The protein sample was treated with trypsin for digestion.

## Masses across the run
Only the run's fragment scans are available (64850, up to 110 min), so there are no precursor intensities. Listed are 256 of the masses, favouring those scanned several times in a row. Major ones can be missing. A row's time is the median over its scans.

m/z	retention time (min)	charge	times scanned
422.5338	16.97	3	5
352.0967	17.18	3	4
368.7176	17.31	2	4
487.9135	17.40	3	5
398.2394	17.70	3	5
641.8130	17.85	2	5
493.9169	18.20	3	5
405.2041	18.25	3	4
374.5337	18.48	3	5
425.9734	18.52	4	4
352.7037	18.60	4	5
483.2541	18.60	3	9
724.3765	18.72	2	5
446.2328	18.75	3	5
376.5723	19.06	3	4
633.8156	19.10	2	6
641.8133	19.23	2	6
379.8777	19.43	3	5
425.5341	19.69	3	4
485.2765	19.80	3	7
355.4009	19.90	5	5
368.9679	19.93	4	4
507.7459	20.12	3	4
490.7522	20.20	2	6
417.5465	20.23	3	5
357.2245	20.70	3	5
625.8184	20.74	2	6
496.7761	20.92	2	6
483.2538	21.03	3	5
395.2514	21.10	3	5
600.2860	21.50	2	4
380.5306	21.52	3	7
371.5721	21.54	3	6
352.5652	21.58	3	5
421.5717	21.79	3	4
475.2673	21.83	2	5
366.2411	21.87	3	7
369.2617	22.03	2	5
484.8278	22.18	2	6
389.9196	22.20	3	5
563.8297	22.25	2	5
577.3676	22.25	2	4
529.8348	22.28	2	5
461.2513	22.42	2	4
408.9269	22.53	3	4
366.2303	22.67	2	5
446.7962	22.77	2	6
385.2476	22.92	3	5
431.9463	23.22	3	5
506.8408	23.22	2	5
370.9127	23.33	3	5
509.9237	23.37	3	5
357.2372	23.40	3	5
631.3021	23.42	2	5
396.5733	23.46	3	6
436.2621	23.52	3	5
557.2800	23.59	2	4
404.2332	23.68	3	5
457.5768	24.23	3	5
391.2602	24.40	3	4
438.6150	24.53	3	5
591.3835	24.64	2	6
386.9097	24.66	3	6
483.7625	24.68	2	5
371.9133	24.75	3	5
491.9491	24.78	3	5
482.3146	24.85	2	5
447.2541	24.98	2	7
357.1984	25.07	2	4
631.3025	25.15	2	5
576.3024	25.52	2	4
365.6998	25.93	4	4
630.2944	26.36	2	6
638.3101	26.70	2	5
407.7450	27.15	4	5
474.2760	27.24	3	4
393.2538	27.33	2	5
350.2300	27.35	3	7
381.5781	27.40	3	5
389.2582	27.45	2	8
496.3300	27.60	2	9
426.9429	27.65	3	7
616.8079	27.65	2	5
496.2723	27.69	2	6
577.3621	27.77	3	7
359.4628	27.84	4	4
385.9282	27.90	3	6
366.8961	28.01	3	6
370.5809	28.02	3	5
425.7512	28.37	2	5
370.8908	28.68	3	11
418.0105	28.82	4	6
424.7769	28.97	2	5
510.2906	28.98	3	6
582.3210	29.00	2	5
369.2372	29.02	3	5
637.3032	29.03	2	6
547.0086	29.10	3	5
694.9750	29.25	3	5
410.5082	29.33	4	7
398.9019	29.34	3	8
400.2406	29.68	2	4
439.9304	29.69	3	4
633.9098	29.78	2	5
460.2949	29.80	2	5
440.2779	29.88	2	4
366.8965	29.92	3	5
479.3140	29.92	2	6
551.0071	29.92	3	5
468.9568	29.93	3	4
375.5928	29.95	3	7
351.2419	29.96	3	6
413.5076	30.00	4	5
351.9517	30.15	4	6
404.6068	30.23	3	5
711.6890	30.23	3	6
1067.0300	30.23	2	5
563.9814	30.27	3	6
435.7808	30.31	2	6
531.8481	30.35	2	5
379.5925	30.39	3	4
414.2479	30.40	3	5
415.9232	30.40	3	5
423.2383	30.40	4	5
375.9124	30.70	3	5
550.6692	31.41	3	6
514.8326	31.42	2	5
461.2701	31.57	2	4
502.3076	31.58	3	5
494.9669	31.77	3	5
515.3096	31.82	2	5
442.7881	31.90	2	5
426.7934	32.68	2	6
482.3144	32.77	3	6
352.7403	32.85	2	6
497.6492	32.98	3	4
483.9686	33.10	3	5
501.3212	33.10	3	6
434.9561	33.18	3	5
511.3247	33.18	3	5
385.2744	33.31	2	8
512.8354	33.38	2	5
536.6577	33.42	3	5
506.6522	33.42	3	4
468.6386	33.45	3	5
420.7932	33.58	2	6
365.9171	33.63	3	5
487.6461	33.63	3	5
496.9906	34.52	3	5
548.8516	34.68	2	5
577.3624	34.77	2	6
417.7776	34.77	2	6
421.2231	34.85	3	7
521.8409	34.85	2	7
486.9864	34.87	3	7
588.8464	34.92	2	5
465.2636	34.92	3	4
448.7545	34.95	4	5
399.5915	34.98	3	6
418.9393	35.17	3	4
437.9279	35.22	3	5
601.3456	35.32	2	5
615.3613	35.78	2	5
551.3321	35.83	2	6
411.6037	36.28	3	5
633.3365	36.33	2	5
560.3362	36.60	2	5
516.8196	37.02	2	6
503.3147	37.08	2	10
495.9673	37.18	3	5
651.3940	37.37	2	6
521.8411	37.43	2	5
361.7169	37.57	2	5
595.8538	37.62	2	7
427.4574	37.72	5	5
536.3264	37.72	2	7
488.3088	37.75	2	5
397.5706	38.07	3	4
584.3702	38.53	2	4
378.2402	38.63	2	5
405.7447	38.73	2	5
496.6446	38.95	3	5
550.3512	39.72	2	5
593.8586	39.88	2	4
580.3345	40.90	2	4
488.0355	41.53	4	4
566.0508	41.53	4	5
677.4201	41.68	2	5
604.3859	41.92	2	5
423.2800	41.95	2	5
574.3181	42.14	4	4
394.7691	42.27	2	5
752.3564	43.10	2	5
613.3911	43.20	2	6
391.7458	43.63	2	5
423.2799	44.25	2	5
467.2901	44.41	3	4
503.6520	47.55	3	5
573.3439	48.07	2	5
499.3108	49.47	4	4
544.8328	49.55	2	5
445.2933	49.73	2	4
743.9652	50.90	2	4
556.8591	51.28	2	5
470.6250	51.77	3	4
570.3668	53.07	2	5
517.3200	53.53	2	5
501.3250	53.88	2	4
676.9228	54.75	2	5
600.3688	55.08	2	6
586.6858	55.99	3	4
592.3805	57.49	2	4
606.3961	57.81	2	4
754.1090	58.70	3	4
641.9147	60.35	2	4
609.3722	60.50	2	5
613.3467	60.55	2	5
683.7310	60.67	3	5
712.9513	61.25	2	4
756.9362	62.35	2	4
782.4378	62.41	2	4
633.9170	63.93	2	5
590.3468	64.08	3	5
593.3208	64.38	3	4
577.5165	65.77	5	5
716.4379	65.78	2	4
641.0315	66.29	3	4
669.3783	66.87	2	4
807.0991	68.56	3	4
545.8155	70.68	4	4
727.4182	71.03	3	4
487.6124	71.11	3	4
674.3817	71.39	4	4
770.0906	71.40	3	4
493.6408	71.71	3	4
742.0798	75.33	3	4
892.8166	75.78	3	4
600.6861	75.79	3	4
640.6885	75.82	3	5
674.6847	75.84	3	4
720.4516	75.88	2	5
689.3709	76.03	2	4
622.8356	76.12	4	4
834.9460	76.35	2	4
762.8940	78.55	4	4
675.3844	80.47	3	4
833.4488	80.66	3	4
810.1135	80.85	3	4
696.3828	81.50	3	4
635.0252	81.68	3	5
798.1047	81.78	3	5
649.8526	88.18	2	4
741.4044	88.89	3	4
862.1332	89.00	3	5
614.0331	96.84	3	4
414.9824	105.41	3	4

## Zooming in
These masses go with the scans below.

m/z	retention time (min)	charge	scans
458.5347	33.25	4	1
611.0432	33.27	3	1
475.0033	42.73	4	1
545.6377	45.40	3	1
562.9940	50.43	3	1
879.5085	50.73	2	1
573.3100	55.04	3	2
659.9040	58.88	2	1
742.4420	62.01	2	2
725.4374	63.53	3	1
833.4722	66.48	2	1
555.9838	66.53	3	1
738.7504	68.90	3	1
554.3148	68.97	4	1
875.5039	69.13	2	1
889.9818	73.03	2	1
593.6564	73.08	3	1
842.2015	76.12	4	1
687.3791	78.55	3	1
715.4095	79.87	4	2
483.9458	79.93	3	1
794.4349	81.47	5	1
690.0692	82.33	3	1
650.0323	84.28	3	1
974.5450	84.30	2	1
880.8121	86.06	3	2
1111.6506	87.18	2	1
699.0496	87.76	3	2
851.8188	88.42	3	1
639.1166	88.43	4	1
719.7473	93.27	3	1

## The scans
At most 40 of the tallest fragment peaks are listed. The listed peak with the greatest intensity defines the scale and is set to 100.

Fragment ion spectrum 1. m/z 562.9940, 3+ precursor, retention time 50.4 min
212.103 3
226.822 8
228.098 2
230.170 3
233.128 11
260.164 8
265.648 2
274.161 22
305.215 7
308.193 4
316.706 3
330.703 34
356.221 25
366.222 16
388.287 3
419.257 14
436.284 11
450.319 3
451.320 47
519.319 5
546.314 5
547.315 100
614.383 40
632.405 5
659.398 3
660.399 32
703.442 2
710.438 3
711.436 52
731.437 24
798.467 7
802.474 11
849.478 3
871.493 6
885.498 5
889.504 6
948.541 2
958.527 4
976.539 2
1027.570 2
Explained peaks: y1+ +K[TMTpro] at 451.320; y2+ +Y at 614.383; y3+ +P at 711.436; y3++ at 356.221; y4+ +S at 798.467; y5+ +S at 885.498; y7+ +AA at 1027.570; b1+ +[TMTpro]-N at 419.257; b2+ +Q at 547.315; b3+ +L at 660.399; b4+ +A at 731.437; b5+ +A at 802.474; b6+ +S at 889.504; b7+ +S at 976.539; b6-H2O+ at 871.493; b7-H2O+ at 958.527; a2+ at 519.319; a3+ at 632.405; a4+ at 703.442; a7+ at 948.541; cleaved tag at 305.215
Assignment: [TMTpro]-NQLAASSPYK[TMTpro] - 99%

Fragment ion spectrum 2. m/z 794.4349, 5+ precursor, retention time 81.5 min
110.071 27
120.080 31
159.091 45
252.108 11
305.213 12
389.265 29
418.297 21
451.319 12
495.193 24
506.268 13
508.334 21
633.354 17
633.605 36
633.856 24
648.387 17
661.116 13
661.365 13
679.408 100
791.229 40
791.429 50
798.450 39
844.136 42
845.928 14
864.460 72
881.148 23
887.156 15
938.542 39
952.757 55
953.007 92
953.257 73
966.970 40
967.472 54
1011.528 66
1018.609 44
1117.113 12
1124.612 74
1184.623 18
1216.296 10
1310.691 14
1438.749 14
Explained peaks: y1+ +K[TMTpro] at 451.319; y4++ +GIR at 389.265; y8+++ at 508.334; y13++ at 1018.609; y13+++ at 679.408; y16+++ +NQD at 798.450; y17+++ +H at 844.136; b1+ +[TMTpro]-I at 418.297; b3+ +TE at 648.387; b5+ +SE at 864.460; b6+ +F at 1011.528; b7+ +L at 1124.612; b8+ +W at 1310.691; b9+ +Q at 1438.749; b13++ at 966.970; internal-HN at 252.108; internal-HNQD at 495.193; imm(H) at 110.071; imm(F) at 120.080; imm(W) at 159.091; cleaved tag at 305.213; b13++ iso1 at 967.472
Assignment: [TMTpro]-ITESEFLWQHNQDPMAVDK[TMTpro]LAEGIRK[TMTpro] - 90%

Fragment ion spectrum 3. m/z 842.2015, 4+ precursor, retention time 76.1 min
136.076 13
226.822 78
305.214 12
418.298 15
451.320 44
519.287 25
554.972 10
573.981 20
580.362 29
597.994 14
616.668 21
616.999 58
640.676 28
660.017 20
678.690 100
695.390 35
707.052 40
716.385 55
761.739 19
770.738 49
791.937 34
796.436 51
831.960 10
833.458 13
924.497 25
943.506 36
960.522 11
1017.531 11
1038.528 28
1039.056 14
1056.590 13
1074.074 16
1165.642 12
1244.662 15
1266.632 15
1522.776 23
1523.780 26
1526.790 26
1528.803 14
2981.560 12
Explained peaks: y1+ +K[TMTpro] at 451.320; y2+ +E at 580.362; y3+ +D at 695.390; y4+ +T at 796.436; y5+ +F at 943.506; y6+ +L at 1056.590; y15++ at 1165.642; b8++ at 791.937; b9+++ +H at 573.981; b10+++ +E at 616.999; b11+++ +A at 640.676; b13++ +GG at 1017.531; b13+++ at 678.690; b14++ +I at 1074.074; b14+++ at 716.385; b15+++ +Y at 770.738; imm(Y) at 136.076; cleaved tag at 305.214
Assignment: [TMTpro]-VWTESEK[TMTpro]NHEAGGIYLFTDEK[TMTpro] - 99%

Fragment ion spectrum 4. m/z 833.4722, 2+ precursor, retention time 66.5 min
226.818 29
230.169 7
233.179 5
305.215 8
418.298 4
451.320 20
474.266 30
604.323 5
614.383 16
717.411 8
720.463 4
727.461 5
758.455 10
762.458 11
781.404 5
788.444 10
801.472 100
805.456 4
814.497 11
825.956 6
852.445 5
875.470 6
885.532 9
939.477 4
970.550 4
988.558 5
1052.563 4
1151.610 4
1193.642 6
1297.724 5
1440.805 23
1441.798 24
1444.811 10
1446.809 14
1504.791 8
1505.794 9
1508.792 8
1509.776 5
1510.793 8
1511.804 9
Explained peaks: y1+ +K[TMTpro] at 451.320; y2+ +Y at 614.383; y3+ +L at 727.461; y4+ +S at 814.497; y5+ +A at 885.532; b4+ at 781.404; b5+ +A at 852.445; b6+ +S at 939.477; b7+ +L at 1052.563; b3-CH4SO+ at 604.323; b4-CH4SO+ at 717.411; b5-CH4SO+ at 788.444; b7-CH4SO+ at 988.558; p-CH4SO++ at 801.472; cleaved tag at 305.215
Assignment: [TMTpro]-M[Oxidation]ESLASLYK[TMTpro] - 99%

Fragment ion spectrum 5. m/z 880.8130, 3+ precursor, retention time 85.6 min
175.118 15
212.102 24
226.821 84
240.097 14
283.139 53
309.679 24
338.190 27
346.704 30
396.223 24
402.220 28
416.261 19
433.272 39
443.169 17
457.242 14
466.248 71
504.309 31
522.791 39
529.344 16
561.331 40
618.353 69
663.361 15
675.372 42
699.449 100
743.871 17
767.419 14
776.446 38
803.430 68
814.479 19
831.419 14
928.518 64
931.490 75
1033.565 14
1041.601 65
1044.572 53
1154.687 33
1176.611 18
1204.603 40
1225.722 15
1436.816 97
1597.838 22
Explained peaks: y1+ +R at 175.118; y3+ +QL at 416.261; y4+ +L at 529.344; y6+ +GL at 699.449; y7+ +D at 814.479; y8+ +N at 928.518; y9+ +I at 1041.601; y10+ +L at 1154.687; y11+ +A at 1225.722; y13+ +PN at 1436.816; b1+ +[TMTpro]-Q at 433.272; b2+ +A at 504.309; b3+ +G at 561.331; b4+ +G at 618.353; b5+ +G at 675.372; b6+ +Q at 803.430; b7+ +Q at 931.490; b8+ +L at 1044.572; b9+ +C[Carbamidomethyl] at 1204.603; a9+ at 1176.611; internal-PN at 212.102; internal-PNA at 283.139; internal-PNAL at 396.223; internal-C[Carbamidomethyl]PNA at 443.169
Assignment: [TMTpro]-QAGGGQQLC[Carbamidomethyl]PNALINDGLLQLR - 99%

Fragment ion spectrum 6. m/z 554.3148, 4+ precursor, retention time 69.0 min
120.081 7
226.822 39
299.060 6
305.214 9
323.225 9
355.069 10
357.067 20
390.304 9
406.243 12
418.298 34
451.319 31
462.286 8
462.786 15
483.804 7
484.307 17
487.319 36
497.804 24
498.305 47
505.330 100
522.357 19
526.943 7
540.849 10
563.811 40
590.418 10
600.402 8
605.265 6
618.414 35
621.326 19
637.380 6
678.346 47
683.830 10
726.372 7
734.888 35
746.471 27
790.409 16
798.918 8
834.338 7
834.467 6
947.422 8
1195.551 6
Explained peaks: y1+ +K[TMTpro] at 451.319; y2+ +A at 522.357; y3+ +D at 637.380; y7++ at 563.811; y8++ +D at 621.326; y9++ +N at 678.346; y10++ +L at 734.888; y11++ +Q at 798.918; b1+ +[TMTpro]-I at 418.298; b2+ +S at 505.330; b3+ +I at 618.414; b4+ +Q at 746.471; y10-NH3++ at 726.372; y11-NH3++ at 790.409; b2-H2O+ at 487.319; b3-H2O+ at 600.402; a1+ at 390.304; a3+ at 590.418; imm(F) at 120.081; cleaved tag at 305.214
Assignment: [TMTpro]-ISIQLNDGREFDAK[TMTpro] - 99%

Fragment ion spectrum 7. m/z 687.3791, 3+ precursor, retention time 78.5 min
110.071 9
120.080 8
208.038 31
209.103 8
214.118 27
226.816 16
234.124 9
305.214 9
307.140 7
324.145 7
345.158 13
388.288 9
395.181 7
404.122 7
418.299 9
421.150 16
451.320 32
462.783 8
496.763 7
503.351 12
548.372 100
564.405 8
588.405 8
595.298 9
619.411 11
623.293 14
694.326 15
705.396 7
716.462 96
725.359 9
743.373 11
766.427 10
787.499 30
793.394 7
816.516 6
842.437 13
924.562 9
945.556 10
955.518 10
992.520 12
Explained peaks: y1+ +K[TMTpro] at 451.320; y4+ +GEE at 766.427; y6+ +PE at 992.520; y6++ at 496.763; b4+ at 743.373; b5+ +V at 842.437; b6+ +L at 955.518; b4-H2O+ at 725.359; cleaved tag at 305.214
Assignment: [TMTpro]-GMYSVLLPEGEEK[TMTpro] - 99%

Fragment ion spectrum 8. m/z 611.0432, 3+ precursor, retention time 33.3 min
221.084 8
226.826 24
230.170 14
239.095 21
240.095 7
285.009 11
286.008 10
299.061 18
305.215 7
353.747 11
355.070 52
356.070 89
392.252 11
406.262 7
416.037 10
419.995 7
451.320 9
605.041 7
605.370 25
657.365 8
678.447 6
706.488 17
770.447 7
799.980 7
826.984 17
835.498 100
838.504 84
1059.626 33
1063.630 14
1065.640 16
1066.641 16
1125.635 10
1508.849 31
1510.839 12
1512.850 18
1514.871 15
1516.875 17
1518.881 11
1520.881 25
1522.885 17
Explained peaks: y3+ +K[TMTpro]VR at 706.488; y3++ at 353.747; b1+ +[TMTpro]-S at 392.252; b5+ at 1125.635; p-H2O+++ at 605.041; p-NH3+++ at 605.370; cleaved tag at 305.215
Assignment: [TMTpro]-SK[TMTpro]GEDK[TMTpro]VR - 70% / other - 30%

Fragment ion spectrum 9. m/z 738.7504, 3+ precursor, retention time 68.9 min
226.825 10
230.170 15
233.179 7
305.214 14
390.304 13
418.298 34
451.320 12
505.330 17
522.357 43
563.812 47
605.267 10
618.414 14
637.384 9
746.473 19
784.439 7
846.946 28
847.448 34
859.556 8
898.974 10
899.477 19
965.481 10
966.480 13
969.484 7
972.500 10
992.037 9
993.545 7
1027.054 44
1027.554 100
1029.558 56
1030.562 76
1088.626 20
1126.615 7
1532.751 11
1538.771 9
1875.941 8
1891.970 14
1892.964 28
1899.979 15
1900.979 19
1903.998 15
Same neutral mass as scan 6, at another charge and at about the same time. The peaks in common include that scan's b1+, b2+, b3+, b4+, y1+, y2+, y3+ and y7++.
Explained peaks: y1+ +K[TMTpro] at 451.320; y2+ +A at 522.357; y3+ +D at 637.384; y7+ at 1126.615; y7++ at 563.812; y13++ at 898.974; b1+ +[TMTpro]-I at 418.298; b2+ +S at 505.330; b3+ +I at 618.414; b4+ +Q at 746.473; b5+ +L at 859.556; b7+ +ND at 1088.626; b12++ at 846.946; a1+ at 390.304; cleaved tag at 305.214; b12++ iso1 at 847.448; y13++ iso1 at 899.477
Assignment: [TMTpro]-ISIQLNDGREFDAK[TMTpro] - 99%

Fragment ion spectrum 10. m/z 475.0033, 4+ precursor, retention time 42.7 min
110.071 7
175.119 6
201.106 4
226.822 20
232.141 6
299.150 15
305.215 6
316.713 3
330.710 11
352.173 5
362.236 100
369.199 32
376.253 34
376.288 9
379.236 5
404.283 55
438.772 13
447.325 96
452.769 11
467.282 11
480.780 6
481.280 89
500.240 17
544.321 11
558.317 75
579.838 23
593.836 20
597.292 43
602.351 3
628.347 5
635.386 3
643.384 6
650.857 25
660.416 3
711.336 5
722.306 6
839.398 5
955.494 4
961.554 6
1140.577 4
Explained peaks: y1+ +R at 175.119; y2+ +G at 232.141; y3+ +H at 369.199; y4+ +M at 500.240; y5+ +P at 597.292; y5++ at 299.150; y6+ +N at 711.336; y8+ +GA at 839.398; b4+ at 660.416; b4++ at 330.710; b5++ +P at 379.236; b6++ +F at 452.769; b7+ +G at 961.554; b7++ at 481.280; b9++ +PG at 558.317; b10++ +A at 593.836; b11++ +N at 650.857; y3-NH3+ at 352.173; b4-NH3+ at 643.384; imm(H) at 110.071; cleaved tag at 305.215
Assignment: [TMTpro]-RAGAPFGPGANPMHGR - 98%

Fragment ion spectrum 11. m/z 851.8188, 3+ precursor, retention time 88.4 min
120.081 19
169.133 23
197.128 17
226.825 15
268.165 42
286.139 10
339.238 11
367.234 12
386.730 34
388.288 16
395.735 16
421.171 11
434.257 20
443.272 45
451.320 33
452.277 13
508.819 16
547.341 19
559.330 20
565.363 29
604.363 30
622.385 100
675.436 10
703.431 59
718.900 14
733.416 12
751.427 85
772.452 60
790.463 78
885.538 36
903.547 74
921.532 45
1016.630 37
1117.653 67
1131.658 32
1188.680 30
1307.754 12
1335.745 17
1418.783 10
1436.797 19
Explained peaks: y1+ +K[TMTpro] at 451.320; y2+ +N at 565.363; y3+ +G at 622.385; y4+ +E at 751.427; y6+ +AV at 921.532; y8+ +PV at 1117.653; y8++ at 559.330; b1+ +[TMTpro]-E at 434.257; b2+ +L at 547.341; b3+ +G at 604.363; b4+ +V at 703.431; b5+ +S at 790.463; b6+ +I at 903.547; b7+ +I at 1016.630; b8+ +D at 1131.658; b9+ +G at 1188.680; b10+ +F at 1335.745; b11+ +T at 1436.797; y4-H2O+ at 733.416; b5-H2O+ at 772.452; b6-H2O+ at 885.538; b11-H2O+ at 1418.783; a4+ at 675.436; a10+ at 1307.754; internal-PV-CO at 169.133; internal-PV at 197.128; internal-PVA at 268.165; internal-IDG at 286.139; internal-PVAV at 367.234; internal-DGFT at 421.171; imm(F) at 120.081
Assignment: [TMTpro]-ELGVSIIDGFTPVAVEGNK[TMTpro] - 99%

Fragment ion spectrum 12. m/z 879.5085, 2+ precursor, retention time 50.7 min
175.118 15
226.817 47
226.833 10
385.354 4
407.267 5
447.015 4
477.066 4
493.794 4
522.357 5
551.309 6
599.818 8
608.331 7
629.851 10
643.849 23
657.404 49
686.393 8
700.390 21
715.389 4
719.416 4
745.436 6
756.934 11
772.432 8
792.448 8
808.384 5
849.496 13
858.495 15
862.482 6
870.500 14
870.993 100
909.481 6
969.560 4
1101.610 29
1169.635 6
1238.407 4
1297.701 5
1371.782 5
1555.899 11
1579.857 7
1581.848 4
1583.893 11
Explained peaks: y1+ +R at 175.118; y6+ at 657.404; y7+ +D at 772.432; y8+ +H at 909.481; y10+ +FI at 1169.635; y11+ +Q at 1297.701; b6+ at 1101.610; b6++ at 551.309; b7++ +N at 608.331; b8++ +A at 643.849; b9++ +L at 700.390; b10++ +L at 756.934; b11+ +A at 1583.893; b11++ at 792.448; b3-NH3+ at 719.416; b5-NH3+ at 969.560; b7-NH3++ at 599.818; a11+ at 1555.899; p-H2O++ at 870.500; p-NH3++ at 870.993
Assignment: [TMTpro]-RQFIHDNALLAR - 99%

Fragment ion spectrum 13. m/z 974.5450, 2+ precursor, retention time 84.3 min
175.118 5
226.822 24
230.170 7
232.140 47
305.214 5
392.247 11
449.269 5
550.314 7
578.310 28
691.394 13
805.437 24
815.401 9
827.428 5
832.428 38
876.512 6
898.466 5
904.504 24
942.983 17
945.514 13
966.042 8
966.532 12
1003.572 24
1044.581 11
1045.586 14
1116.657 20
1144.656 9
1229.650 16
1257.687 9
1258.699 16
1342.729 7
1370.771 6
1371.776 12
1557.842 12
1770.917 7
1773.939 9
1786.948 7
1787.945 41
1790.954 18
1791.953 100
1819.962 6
Explained peaks: y1+ +R at 175.118; y2+ +G at 232.140; y8+ at 832.428; y9+ +I at 945.514; y10+ +V at 1044.581; y12+ +NV at 1257.687; y13+ +I at 1370.771; b1+ +[TMTpro]-S at 392.247; b2+ +G at 449.269; b3+ +E at 578.310; b4+ +I at 691.394; b5+ +N at 805.437; b6+ +V at 904.504; b7+ +V at 1003.572; b8+ +I at 1116.657; y8-NH3+ at 815.401; a3+ at 550.314; a6+ at 876.512; cleaved tag at 305.214
Assignment: [TMTpro]-SGEINVVIPAAVFDGR - 99%
Another precursor seems to contribute: [TMTpro]-YLDMAQQYQHLGPLYEVPEGLR, charge 3, m/z 975.50; its peaks: b4+ at 827.428; b5+ at 898.466; y11+ at 1229.650; y12+ at 1342.729; y15+ at 1770.917

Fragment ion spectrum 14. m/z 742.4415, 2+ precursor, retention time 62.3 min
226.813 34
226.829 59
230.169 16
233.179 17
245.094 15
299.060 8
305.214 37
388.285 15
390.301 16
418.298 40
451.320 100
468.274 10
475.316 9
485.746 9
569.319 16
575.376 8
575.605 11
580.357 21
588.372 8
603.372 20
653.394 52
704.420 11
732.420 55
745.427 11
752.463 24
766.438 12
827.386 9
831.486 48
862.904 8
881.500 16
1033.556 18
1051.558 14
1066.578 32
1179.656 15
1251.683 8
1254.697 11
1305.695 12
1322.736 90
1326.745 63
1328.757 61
Explained peaks: y1+ +K[TMTpro] at 451.320; y2+ +W[Oxidation] at 653.394; y3+ +V at 752.463; y4+ +E at 881.500; y6+ +GQ at 1066.578; b1+ +[TMTpro]-L at 418.298; b2+ +G at 475.316; b3+ +Q at 603.372; b4+ +E at 732.420; b5+ +V at 831.486; b6+ +W[Oxidation] at 1033.556; a1+ at 390.301; a3+ at 575.376; a4+ at 704.420; cleaved tag at 305.214
Assignment: [TMTpro]-LGQEVW[Oxidation]K[TMTpro] - 90%

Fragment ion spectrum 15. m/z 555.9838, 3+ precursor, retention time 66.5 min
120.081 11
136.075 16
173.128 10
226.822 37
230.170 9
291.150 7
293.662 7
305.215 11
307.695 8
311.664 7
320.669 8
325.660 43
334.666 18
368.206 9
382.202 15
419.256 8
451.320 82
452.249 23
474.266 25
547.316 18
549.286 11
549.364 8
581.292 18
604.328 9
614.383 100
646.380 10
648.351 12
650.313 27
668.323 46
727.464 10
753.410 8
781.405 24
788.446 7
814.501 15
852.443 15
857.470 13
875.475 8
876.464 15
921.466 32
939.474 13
Same neutral mass as scan 4, at another charge and at about the same time. Shared peaks include scan 4's b4+, b5+, b6+, y1+, y2+, y3+ and y4+.
Explained peaks: y1+ +K[TMTpro] at 451.320; y2+ +Y at 614.383; y2++ at 307.695; y3+ +L at 727.464; y4+ +S at 814.501; b1+ +[TMTpro]-M[Oxidation] at 452.249; b2+ +E at 581.292; b3+ +S at 668.323; b4+ +L at 781.405; b5+ +A at 852.443; b6+ +S at 939.474; b3-CH4SO+ at 604.328; b3-H2O+ at 650.313; b5-CH4SO+ at 788.446; b6-CH4SO+ at 875.475; b6-H2O+ at 921.466; a4+ at 753.410; imm(Y) at 136.075; cleaved tag at 305.215
Assignment: [TMTpro]-M[Oxidation]ESLASLYK[TMTpro] - 99%

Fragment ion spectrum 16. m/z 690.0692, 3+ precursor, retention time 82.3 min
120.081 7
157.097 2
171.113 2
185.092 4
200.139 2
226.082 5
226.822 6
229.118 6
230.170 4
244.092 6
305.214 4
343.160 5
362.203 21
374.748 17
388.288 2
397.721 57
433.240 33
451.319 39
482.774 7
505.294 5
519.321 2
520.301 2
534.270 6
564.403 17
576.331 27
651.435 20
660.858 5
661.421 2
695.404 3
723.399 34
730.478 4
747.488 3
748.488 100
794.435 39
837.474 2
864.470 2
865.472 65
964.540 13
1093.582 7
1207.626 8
Explained peaks: y1+ +K[TMTpro] at 451.319; y2+ +I at 564.403; y3+ +S at 651.435; y4+ +P at 748.488; y4++ at 374.748; b2+ +[TMTpro]-AE at 505.294; b3+ +A at 576.331; b4+ +F at 723.399; b5+ +A at 794.435; b6+ +A at 865.472; b7+ +V at 964.540; b8+ +E at 1093.582; b9+ +N at 1207.626; y4-H2O+ at 730.478; a4+ at 695.404; a6+ at 837.474; internal-PS-CO at 157.097; internal-AV at 171.113; internal-PS at 185.092; internal-EN-H2O at 226.082; internal-VE at 229.118; internal-EN at 244.092; internal-VEN at 343.160; imm(F) at 120.081; cleaved tag at 305.214
Assignment: [TMTpro]-AEAFAAVENIPSIK[TMTpro] - 99%

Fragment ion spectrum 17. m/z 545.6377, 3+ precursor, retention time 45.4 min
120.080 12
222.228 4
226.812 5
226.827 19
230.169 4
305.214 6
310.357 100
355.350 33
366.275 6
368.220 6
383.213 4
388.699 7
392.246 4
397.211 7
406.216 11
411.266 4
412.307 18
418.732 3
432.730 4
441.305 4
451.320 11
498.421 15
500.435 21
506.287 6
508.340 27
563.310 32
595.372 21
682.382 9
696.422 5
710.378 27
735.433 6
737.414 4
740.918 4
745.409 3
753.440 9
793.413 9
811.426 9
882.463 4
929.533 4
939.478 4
Explained peaks: y1+ +K[TMTpro] at 451.320; y2+ +G at 508.340; y3+ +S at 595.372; y4+ +T at 696.422; y5+ +G at 753.440; b1+ +[TMTpro]-S at 392.246; b2+ +N at 506.287; b3+ +G at 563.310; b4+ +F at 710.378; b5+ +T at 811.426; b6+ +A at 882.463; b7+ +G at 939.478; y5-H2O+ at 735.433; y5-H2O++ at 368.220; b5-H2O+ at 793.413; a4+ at 682.382; imm(F) at 120.080; cleaved tag at 305.214
Assignment: [TMTpro]-SNGFTAGTSGK[TMTpro] - 99%

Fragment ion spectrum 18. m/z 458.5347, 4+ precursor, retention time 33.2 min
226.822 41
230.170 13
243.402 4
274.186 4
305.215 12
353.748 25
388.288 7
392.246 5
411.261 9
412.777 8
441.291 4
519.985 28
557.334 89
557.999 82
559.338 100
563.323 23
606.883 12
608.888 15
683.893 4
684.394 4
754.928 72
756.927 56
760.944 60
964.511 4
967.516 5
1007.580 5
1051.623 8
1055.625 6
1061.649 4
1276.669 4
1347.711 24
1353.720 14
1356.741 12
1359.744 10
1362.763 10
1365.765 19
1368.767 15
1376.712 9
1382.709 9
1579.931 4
Explained peaks: y2+ +VR at 274.186; y3++ +K[TMTpro] at 353.748; y4++ +D at 411.261; y6+ +GE at 1007.580; b1+ +[TMTpro]-S at 392.246; b2++ +K[TMTpro] at 412.777; b3++ +G at 441.291; b5++ +ED at 563.323; b6+++ +K[TMTpro] at 519.985; cleaved tag at 305.215
Assignment: [TMTpro]-SK[TMTpro]GEDK[TMTpro]VR - 90%

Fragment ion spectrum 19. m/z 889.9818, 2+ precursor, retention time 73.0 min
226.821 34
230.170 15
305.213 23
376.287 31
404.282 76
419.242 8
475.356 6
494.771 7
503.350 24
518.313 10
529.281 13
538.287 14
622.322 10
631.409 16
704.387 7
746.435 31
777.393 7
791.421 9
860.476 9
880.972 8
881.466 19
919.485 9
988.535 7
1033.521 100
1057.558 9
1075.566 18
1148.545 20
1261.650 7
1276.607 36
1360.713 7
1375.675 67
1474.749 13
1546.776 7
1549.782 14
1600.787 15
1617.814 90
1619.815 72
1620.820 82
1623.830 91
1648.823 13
Explained peaks: y3+ +LMR at 419.242; y4+ +V at 518.313; y5+ +W at 704.387; y6+ +S at 791.421; y7+ +Q at 919.485; y8+ +N at 1033.521; y9+ +D at 1148.545; y10+ +Q at 1276.607; y11+ +V at 1375.675; b1+ +[TMTpro]-V at 404.282; b2+ +V at 503.350; b3+ +Q at 631.409; b4+ +D at 746.435; b5+ +N at 860.476; b6+ +Q at 988.535; b7+ +S at 1075.566; b8+ +W at 1261.650; b9+ +V at 1360.713; b7-H2O+ at 1057.558; a1+ at 376.287; a2+ at 475.356; p-H2O++ at 880.972; p-NH3++ at 881.466; cleaved tag at 305.213
Assignment: [TMTpro]-VVQDNQSWVLMR - 99%

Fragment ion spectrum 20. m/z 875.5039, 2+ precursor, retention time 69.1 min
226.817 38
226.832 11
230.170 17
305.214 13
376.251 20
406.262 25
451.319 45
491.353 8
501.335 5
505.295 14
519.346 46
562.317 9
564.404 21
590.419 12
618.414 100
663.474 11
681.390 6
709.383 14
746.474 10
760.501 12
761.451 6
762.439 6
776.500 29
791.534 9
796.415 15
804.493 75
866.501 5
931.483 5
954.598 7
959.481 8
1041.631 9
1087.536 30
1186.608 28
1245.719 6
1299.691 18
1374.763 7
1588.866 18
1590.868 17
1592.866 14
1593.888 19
Explained peaks: y1+ +K[TMTpro] at 451.319; y2+ +I at 564.404; y3+ +V at 663.474; y4+ +Q at 791.534; y5+ +Y at 954.598; y6+ +S at 1041.631; y8+ +GF at 1245.719; y9+ +E at 1374.763; b1+ +[TMTpro]-A at 376.251; b2+ +E at 505.295; b3+ +G at 562.317; b4+ +F at 709.383; b5+ +S at 796.415; b6+ +Y at 959.481; b7+ +Q at 1087.536; b8+ +V at 1186.608; b9+ +I at 1299.691; a4+ at 681.390; a6+ at 931.483; p-H2O++ at 866.501; cleaved tag at 305.214
Assignment: [TMTpro]-AEGFSYQVIK[TMTpro] - 99%

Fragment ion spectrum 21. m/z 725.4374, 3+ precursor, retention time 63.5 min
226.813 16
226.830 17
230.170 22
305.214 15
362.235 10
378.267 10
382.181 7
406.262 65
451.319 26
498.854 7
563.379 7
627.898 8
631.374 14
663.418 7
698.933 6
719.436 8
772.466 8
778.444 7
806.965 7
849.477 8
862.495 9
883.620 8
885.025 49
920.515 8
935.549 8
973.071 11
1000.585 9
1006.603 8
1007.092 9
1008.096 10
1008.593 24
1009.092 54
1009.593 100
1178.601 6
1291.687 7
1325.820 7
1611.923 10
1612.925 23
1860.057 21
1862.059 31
Explained peaks: y1+ +K[TMTpro] at 451.319; y2+ +K[TMTpro] at 883.620; y3++ +L at 498.854; y4++ +E at 563.379; y5++ +E at 627.898; y6+ +A at 1325.820; y6++ at 663.418; y7++ +A at 698.933; y8++ +F at 772.466; y10++ +PQ at 885.025; b1+ +[TMTpro]-T at 406.262; b3+ +PQ at 631.374; b4+ +F at 778.444; b5+ +A at 849.477; b6+ +A at 920.515; b8+ +EE at 1178.601; b9+ +L at 1291.687; b10++ +K[TMTpro] at 862.495; a1+ at 378.267; p-H2O+++ at 719.436; cleaved tag at 305.214
Assignment: [TMTpro]-TPQFAAEELK[TMTpro]K[TMTpro] - 99%

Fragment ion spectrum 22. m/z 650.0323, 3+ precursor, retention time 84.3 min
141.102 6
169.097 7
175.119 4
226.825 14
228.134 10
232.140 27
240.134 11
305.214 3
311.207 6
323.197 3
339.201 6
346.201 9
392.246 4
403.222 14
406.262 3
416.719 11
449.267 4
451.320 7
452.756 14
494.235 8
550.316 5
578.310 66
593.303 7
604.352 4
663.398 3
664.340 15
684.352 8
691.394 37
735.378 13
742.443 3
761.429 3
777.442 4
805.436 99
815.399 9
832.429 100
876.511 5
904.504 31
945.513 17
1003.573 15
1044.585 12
Same neutral mass as scan 13, at another charge and at about the same time. Recurring here: scan 13's b5+, b6+, b7+, y1+, y2+, y8+, y9+ and y10+.
Explained peaks: y1+ +R at 175.119; y2+ +G at 232.140; y4+ +FD at 494.235; y5+ +V at 593.303; y6+ +A at 664.340; y7+ +A at 735.378; y8+ +P at 832.429; y8++ at 416.719; y9+ +I at 945.513; y10+ +V at 1044.585; b1+ +[TMTpro]-S at 392.246; b2+ +G at 449.267; b3+ +E at 578.310; b4+ +I at 691.394; b5+ +N at 805.436; b6+ +V at 904.504; b7+ +V at 1003.573; y8-NH3+ at 815.399; a3+ at 550.316; a4+ at 663.398; a5+ at 777.442; a6+ at 876.511; internal-PA-CO at 141.102; internal-PA at 169.097; internal-IN at 228.134; internal-PAA at 240.134; internal-PAAV at 339.201; cleaved tag at 305.214
Assignment: [TMTpro]-SGEINVVIPAAVFDGR - 99%

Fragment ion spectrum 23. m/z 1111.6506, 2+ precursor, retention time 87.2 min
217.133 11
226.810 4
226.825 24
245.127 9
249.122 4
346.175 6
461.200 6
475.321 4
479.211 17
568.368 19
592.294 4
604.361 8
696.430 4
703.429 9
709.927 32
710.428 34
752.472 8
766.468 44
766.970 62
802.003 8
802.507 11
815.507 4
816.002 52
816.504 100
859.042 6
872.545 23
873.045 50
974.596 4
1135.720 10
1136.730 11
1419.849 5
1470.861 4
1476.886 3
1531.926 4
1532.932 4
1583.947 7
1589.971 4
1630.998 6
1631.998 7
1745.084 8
Explained peaks: y4+ at 479.211; y5+ +I at 592.294; b2+ +[TMTpro]-GI at 475.321; b3+ +E at 604.361; b4+ +V at 703.429; b5+ +K[TMTpro] at 1135.720; b8++ +PGE at 709.927; b9+ +I at 1531.926; b9++ at 766.468; b10+ +V at 1630.998; b10++ at 816.002; b11++ +I at 872.545; y4-H2O+ at 461.200; internal-PFT at 346.175; b8++ iso1 at 710.428; b9++ iso1 at 766.970; b10++ iso1 at 816.504; b5+ iso1 at 1136.730; b9+ iso1 at 1532.932; b10+ iso1 at 1631.998
Assignment: [TMTpro]-GIEVK[TMTpro]PGEIVIPFTD - 99%

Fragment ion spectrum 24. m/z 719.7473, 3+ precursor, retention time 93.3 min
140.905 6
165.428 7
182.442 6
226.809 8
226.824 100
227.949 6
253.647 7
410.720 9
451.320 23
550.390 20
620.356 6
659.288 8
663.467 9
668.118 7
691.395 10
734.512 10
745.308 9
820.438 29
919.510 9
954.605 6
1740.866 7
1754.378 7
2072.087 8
Explained peaks: y1+ +K[TMTpro] at 451.320; y2+ +V at 550.390; y3+ +L at 663.467; y4+ +A at 734.512; b3+ +[TMTpro]-LSD at 620.356; b4+ +A at 691.395; b5+ +E at 820.438; b6+ +V at 919.510
Assignment: [TMTpro]-LSDAEVDELFALVK[TMTpro] - 99%

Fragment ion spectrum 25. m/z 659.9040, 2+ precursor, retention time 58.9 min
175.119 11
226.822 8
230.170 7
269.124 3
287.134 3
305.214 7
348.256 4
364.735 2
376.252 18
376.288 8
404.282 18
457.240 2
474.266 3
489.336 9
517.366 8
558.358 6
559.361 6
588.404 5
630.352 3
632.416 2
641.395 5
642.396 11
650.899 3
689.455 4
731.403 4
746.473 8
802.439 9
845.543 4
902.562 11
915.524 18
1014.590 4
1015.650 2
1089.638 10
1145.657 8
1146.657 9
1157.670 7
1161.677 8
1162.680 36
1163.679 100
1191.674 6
Explained peaks: y1+ +R at 175.119; y4+ +GIE at 474.266; y6+ +GV at 630.352; y7+ +T at 731.403; y8+ +A at 802.439; y9+ +I at 915.524; b1+ +[TMTpro]-V at 404.282; b2+ +I at 517.366; b3+ +A at 588.404; b4+ +T at 689.455; b5+ +G at 746.473; b6+ +V at 845.543; b7+ +G at 902.562; b8+ +I at 1015.650; y2-NH3+ at 287.134; y4-NH3+ at 457.240; a1+ at 376.288; p-H2O++ at 650.899; cleaved tag at 305.214
Assignment: [TMTpro]-VIATGVGIER - 90% / [TMTpro]-VLATGVGIER - 5%
The sequence fits with Ile and with Leu.

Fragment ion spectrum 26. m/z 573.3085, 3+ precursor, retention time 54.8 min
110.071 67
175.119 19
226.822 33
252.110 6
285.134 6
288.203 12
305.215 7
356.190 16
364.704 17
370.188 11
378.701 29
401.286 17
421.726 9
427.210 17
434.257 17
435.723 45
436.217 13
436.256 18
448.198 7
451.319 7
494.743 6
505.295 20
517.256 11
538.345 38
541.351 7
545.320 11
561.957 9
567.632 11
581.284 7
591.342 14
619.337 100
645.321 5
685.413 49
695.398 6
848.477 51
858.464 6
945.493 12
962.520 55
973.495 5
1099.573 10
Explained peaks: y1+ +R at 175.119; y2+ +L at 288.203; y3+ +L at 401.286; y4+ +H at 538.345; y5+ +F at 685.413; y6+ +Y at 848.477; y7+ +N at 962.520; y8+ +H at 1099.573; b1+ +[TMTpro]-E at 434.257; b2+ +A at 505.295; b3+ +N at 619.337; b4++ +H at 378.701; b5++ +N at 435.723; b6++ +Y at 517.256; y7-NH3+ at 945.493; b4-NH3++ at 370.188; b5-NH3++ at 427.210; a3+ at 591.342; p-NH3+++ at 567.632; internal-NH at 252.110; internal-FH at 285.134; internal-YFH at 448.198; imm(H) at 110.071; cleaved tag at 305.215
Assignment: [TMTpro]-EANHNYFHLLR - 99%

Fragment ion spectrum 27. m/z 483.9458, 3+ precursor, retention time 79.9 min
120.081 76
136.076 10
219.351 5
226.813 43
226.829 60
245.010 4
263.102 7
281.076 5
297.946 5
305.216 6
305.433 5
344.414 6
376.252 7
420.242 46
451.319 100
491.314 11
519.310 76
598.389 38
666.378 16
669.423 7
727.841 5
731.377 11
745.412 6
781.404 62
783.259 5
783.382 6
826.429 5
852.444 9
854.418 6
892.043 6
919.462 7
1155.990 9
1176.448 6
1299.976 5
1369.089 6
Explained peaks: y1+ +K[TMTpro] at 451.319; y2+ +F at 598.389; y3+ +A at 669.423; b1+ +[TMTpro]-D at 420.242; b2+ +V at 519.310; b3+ +F at 666.378; b4+ +D at 781.404; b5+ +A at 852.444; a2+ at 491.314; internal-FD at 263.102; imm(F) at 120.081; cleaved tag at 305.216
Assignment: [TMTpro]-DVFDAFK[TMTpro] - 99%

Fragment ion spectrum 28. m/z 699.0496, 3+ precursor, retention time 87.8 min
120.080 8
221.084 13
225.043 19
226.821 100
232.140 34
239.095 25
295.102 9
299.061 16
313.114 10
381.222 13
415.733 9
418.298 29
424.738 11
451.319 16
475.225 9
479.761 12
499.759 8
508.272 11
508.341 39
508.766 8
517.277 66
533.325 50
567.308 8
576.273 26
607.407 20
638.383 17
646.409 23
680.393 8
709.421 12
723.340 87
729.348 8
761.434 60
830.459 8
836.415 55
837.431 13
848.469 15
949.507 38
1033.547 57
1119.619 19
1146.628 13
Explained peaks: y2+ +GR at 232.140; y4+ +QD at 475.225; y5+ +T at 576.273; y6+ +F at 723.340; y8+ +LL at 949.507; y10+ +GL at 1119.619; b1+ +[TMTpro]-L at 418.298; b2+ +D at 533.325; b3+ +I at 646.409; b4+ +D at 761.434; b5+ +S at 848.469; b7+ +QG at 1033.547; b8+ +L at 1146.628; b5-H2O+ at 830.459; imm(F) at 120.080
Assignment: [TMTpro]-LDIDSQGLLLFTQDGR - 99%

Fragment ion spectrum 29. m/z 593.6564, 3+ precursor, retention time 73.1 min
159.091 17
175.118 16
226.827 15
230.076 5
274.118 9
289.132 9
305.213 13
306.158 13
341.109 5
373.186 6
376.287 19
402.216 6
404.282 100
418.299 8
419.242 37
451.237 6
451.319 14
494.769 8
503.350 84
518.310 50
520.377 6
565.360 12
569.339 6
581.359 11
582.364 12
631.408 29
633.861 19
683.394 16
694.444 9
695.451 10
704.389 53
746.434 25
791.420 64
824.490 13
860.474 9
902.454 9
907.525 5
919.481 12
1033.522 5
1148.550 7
Same neutral mass as scan 19, in a different charge state and at about the same time. Shared peaks include scan 19's b5+, y3+, y4+, y5+, y6+, y7+, y8+ and y9+.
Explained peaks: y1+ +R at 175.118; y2+ +M at 306.158; y3+ +L at 419.242; y4+ +V at 518.310; y5+ +W at 704.389; y6+ +S at 791.420; y7+ +Q at 919.481; y8+ +N at 1033.522; y9+ +D at 1148.550; b1+ +[TMTpro]-V at 404.282; b2+ +V at 503.350; b3+ +Q at 631.408; b4+ +D at 746.434; b5+ +N at 860.474; y2-NH3+ at 289.132; y3-NH3+ at 402.216; y7-NH3+ at 902.454; y7-H2O++ at 451.237; a1+ at 376.287; internal-DN at 230.076; internal-SW at 274.118; internal-SWV at 373.186; imm(W) at 159.091; cleaved tag at 305.213
Assignment: [TMTpro]-VVQDNQSWVLMR - 99%

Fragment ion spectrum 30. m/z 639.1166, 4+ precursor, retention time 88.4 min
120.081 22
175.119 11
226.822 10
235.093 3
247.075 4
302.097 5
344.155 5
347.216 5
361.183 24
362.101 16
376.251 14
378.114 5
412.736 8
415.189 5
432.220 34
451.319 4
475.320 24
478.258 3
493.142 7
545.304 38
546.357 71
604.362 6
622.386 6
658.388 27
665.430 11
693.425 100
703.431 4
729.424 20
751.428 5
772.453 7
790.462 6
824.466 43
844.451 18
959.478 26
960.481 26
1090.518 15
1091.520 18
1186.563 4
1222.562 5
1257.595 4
The same neutral mass as scan 11, at another charge and at about the same time. The peaks in common include scan 11's b3+, b4+, b5+, y1+, y3+ and y4+.
Explained peaks: y1+ +K[TMTpro] at 451.319; y3+ +GN at 622.386; y4+ +E at 751.428; b3+ +[TMTpro]-ELG at 604.362; b4+ +V at 703.431; b5+ +S at 790.462; b5-H2O+ at 772.453; imm(F) at 120.081
Assignment: [TMTpro]-ELGVSIIDGFTPVAVEGNK[TMTpro] - 90%
Another precursor seems to contribute: [TMTpro]-AVAFMMDDALLAGER, charge 3, m/z 638.66; its peaks: y1+ at 175.119; y3+ at 361.183; y4+ at 432.220; b2+ at 475.320; y5+ at 545.304; b3+ at 546.357; y6+ at 658.388; b4+ at 693.425; y7+ at 729.424; b5+ at 824.466; y8+ at 844.451; y9+ at 959.478; y10+ at 1090.518

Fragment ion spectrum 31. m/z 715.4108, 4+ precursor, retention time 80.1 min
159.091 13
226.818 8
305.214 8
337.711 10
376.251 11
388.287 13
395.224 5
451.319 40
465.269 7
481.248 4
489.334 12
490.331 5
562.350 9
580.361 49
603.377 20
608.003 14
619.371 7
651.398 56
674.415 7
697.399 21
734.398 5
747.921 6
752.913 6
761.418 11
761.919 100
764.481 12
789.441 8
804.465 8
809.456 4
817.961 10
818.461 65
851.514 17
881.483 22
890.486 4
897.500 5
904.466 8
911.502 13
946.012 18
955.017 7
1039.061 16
Explained peaks: y1+ +K[TMTpro] at 451.319; y2+ +E at 580.361; y3+ +A at 651.398; y4+ +L at 764.481; y5+ +S at 851.514; b1+ +[TMTpro]-A at 376.251; b2+ +L at 489.334; b3+ +N at 603.377; b4+ +A at 674.415; b5+ +D at 789.441; b6+ +D at 904.466; b8++ +GK[TMTpro] at 697.399; b9++ +E at 761.919; b10++ +I at 818.461; b11++ +W at 911.502; b12++ +S at 955.017; y2-H2O+ at 562.350; b9-H2O++ at 752.913; b10-H2O++ at 809.456; b12-H2O++ at 946.012; b14-H2O++ at 1039.061; internal-GK[TMTpro] at 490.331; internal-GK[TMTpro]E at 619.371; internal-DGK[TMTpro]E at 734.398; imm(W) at 159.091; cleaved tag at 305.214
Assignment: [TMTpro]-ALNADDGK[TMTpro]EIWSVSLAEK[TMTpro] - 90%

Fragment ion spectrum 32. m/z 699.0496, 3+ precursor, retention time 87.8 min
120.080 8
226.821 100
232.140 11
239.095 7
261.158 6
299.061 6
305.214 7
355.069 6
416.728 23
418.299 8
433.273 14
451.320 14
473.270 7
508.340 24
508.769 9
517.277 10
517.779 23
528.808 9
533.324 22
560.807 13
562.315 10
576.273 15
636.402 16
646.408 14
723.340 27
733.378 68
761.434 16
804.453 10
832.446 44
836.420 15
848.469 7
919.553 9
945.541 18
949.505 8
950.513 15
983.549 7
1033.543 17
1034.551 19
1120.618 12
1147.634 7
The same precursor as scan 28 and at about the same time. Shared peaks include scan 28's b3+, b4+, b5+, b7+, y2+, y5+, y6+ and y8+.
Explained peaks: y2+ +GR at 232.140; y5+ +TQD at 576.273; y6+ +F at 723.340; y7+ +L at 836.420; y8+ +L at 949.505; b1+ +[TMTpro]-L at 418.299; b2+ +D at 533.324; b3+ +I at 646.408; b4+ +D at 761.434; b5+ +S at 848.469; b7+ +QG at 1033.543; imm(F) at 120.080; cleaved tag at 305.214; b7+ iso1 at 1034.551
Assignment: [TMTpro]-LDIDSQGLLLFTQDGR - 99%
Another precursor seems to contribute: [TMTpro]-QEGNVILFIDELHTM[Oxidation]VGAGK[TMTpro], charge 4, m/z 699.64; its peaks: y1+ at 451.320; y2+ at 508.340; b2+ at 562.315; y4+ at 636.402; b4+ at 733.378; b5+ at 832.446; y7+ at 983.549

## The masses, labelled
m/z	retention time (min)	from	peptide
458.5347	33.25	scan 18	[TMTpro]-SK[TMTpro]GEDK[TMTpro]VR
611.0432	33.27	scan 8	[TMTpro]-SK[TMTpro]GEDK[TMTpro]VR (uncertain)
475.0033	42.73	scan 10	[TMTpro]-RAGAPFGPGANPMHGR
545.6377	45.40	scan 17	[TMTpro]-SNGFTAGTSGK[TMTpro]
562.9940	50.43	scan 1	[TMTpro]-NQLAASSPYK[TMTpro]
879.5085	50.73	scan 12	[TMTpro]-RQFIHDNALLAR
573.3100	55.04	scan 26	[TMTpro]-EANHNYFHLLR
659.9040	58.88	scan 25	[TMTpro]-VIATGVGIER
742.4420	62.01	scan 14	[TMTpro]-LGQEVW[Oxidation]K[TMTpro]
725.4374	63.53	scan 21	[TMTpro]-TPQFAAEELK[TMTpro]K[TMTpro]
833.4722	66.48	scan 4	[TMTpro]-M[Oxidation]ESLASLYK[TMTpro]
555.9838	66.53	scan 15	[TMTpro]-M[Oxidation]ESLASLYK[TMTpro]
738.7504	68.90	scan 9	[TMTpro]-ISIQLNDGREFDAK[TMTpro]
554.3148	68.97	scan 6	[TMTpro]-ISIQLNDGREFDAK[TMTpro]
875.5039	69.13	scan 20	[TMTpro]-AEGFSYQVIK[TMTpro]
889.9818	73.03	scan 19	[TMTpro]-VVQDNQSWVLMR
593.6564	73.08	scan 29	[TMTpro]-VVQDNQSWVLMR
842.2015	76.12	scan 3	[TMTpro]-VWTESEK[TMTpro]NHEAGGIYLFTDEK[TMTpro]
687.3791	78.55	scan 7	[TMTpro]-GMYSVLLPEGEEK[TMTpro]
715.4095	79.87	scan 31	[TMTpro]-ALNADDGK[TMTpro]EIWSVSLAEK[TMTpro]
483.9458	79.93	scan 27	[TMTpro]-DVFDAFK[TMTpro]
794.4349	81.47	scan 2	[TMTpro]-ITESEFLWQHNQDPMAVDK[TMTpro]LAEGIRK[TMTpro]
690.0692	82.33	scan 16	[TMTpro]-AEAFAAVENIPSIK[TMTpro]
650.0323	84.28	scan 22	[TMTpro]-SGEINVVIPAAVFDGR
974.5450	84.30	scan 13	[TMTpro]-SGEINVVIPAAVFDGR
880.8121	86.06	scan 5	[TMTpro]-QAGGGQQLC[Carbamidomethyl]PNALINDGLLQLR
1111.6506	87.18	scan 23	[TMTpro]-GIEVK[TMTpro]PGEIVIPFTD
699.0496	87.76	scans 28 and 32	[TMTpro]-LDIDSQGLLLFTQDGR
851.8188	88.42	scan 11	[TMTpro]-ELGVSIIDGFTPVAVEGNK[TMTpro]
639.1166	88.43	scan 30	[TMTpro]-ELGVSIIDGFTPVAVEGNK[TMTpro]
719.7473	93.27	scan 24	[TMTpro]-LSDAEVDELFALVK[TMTpro]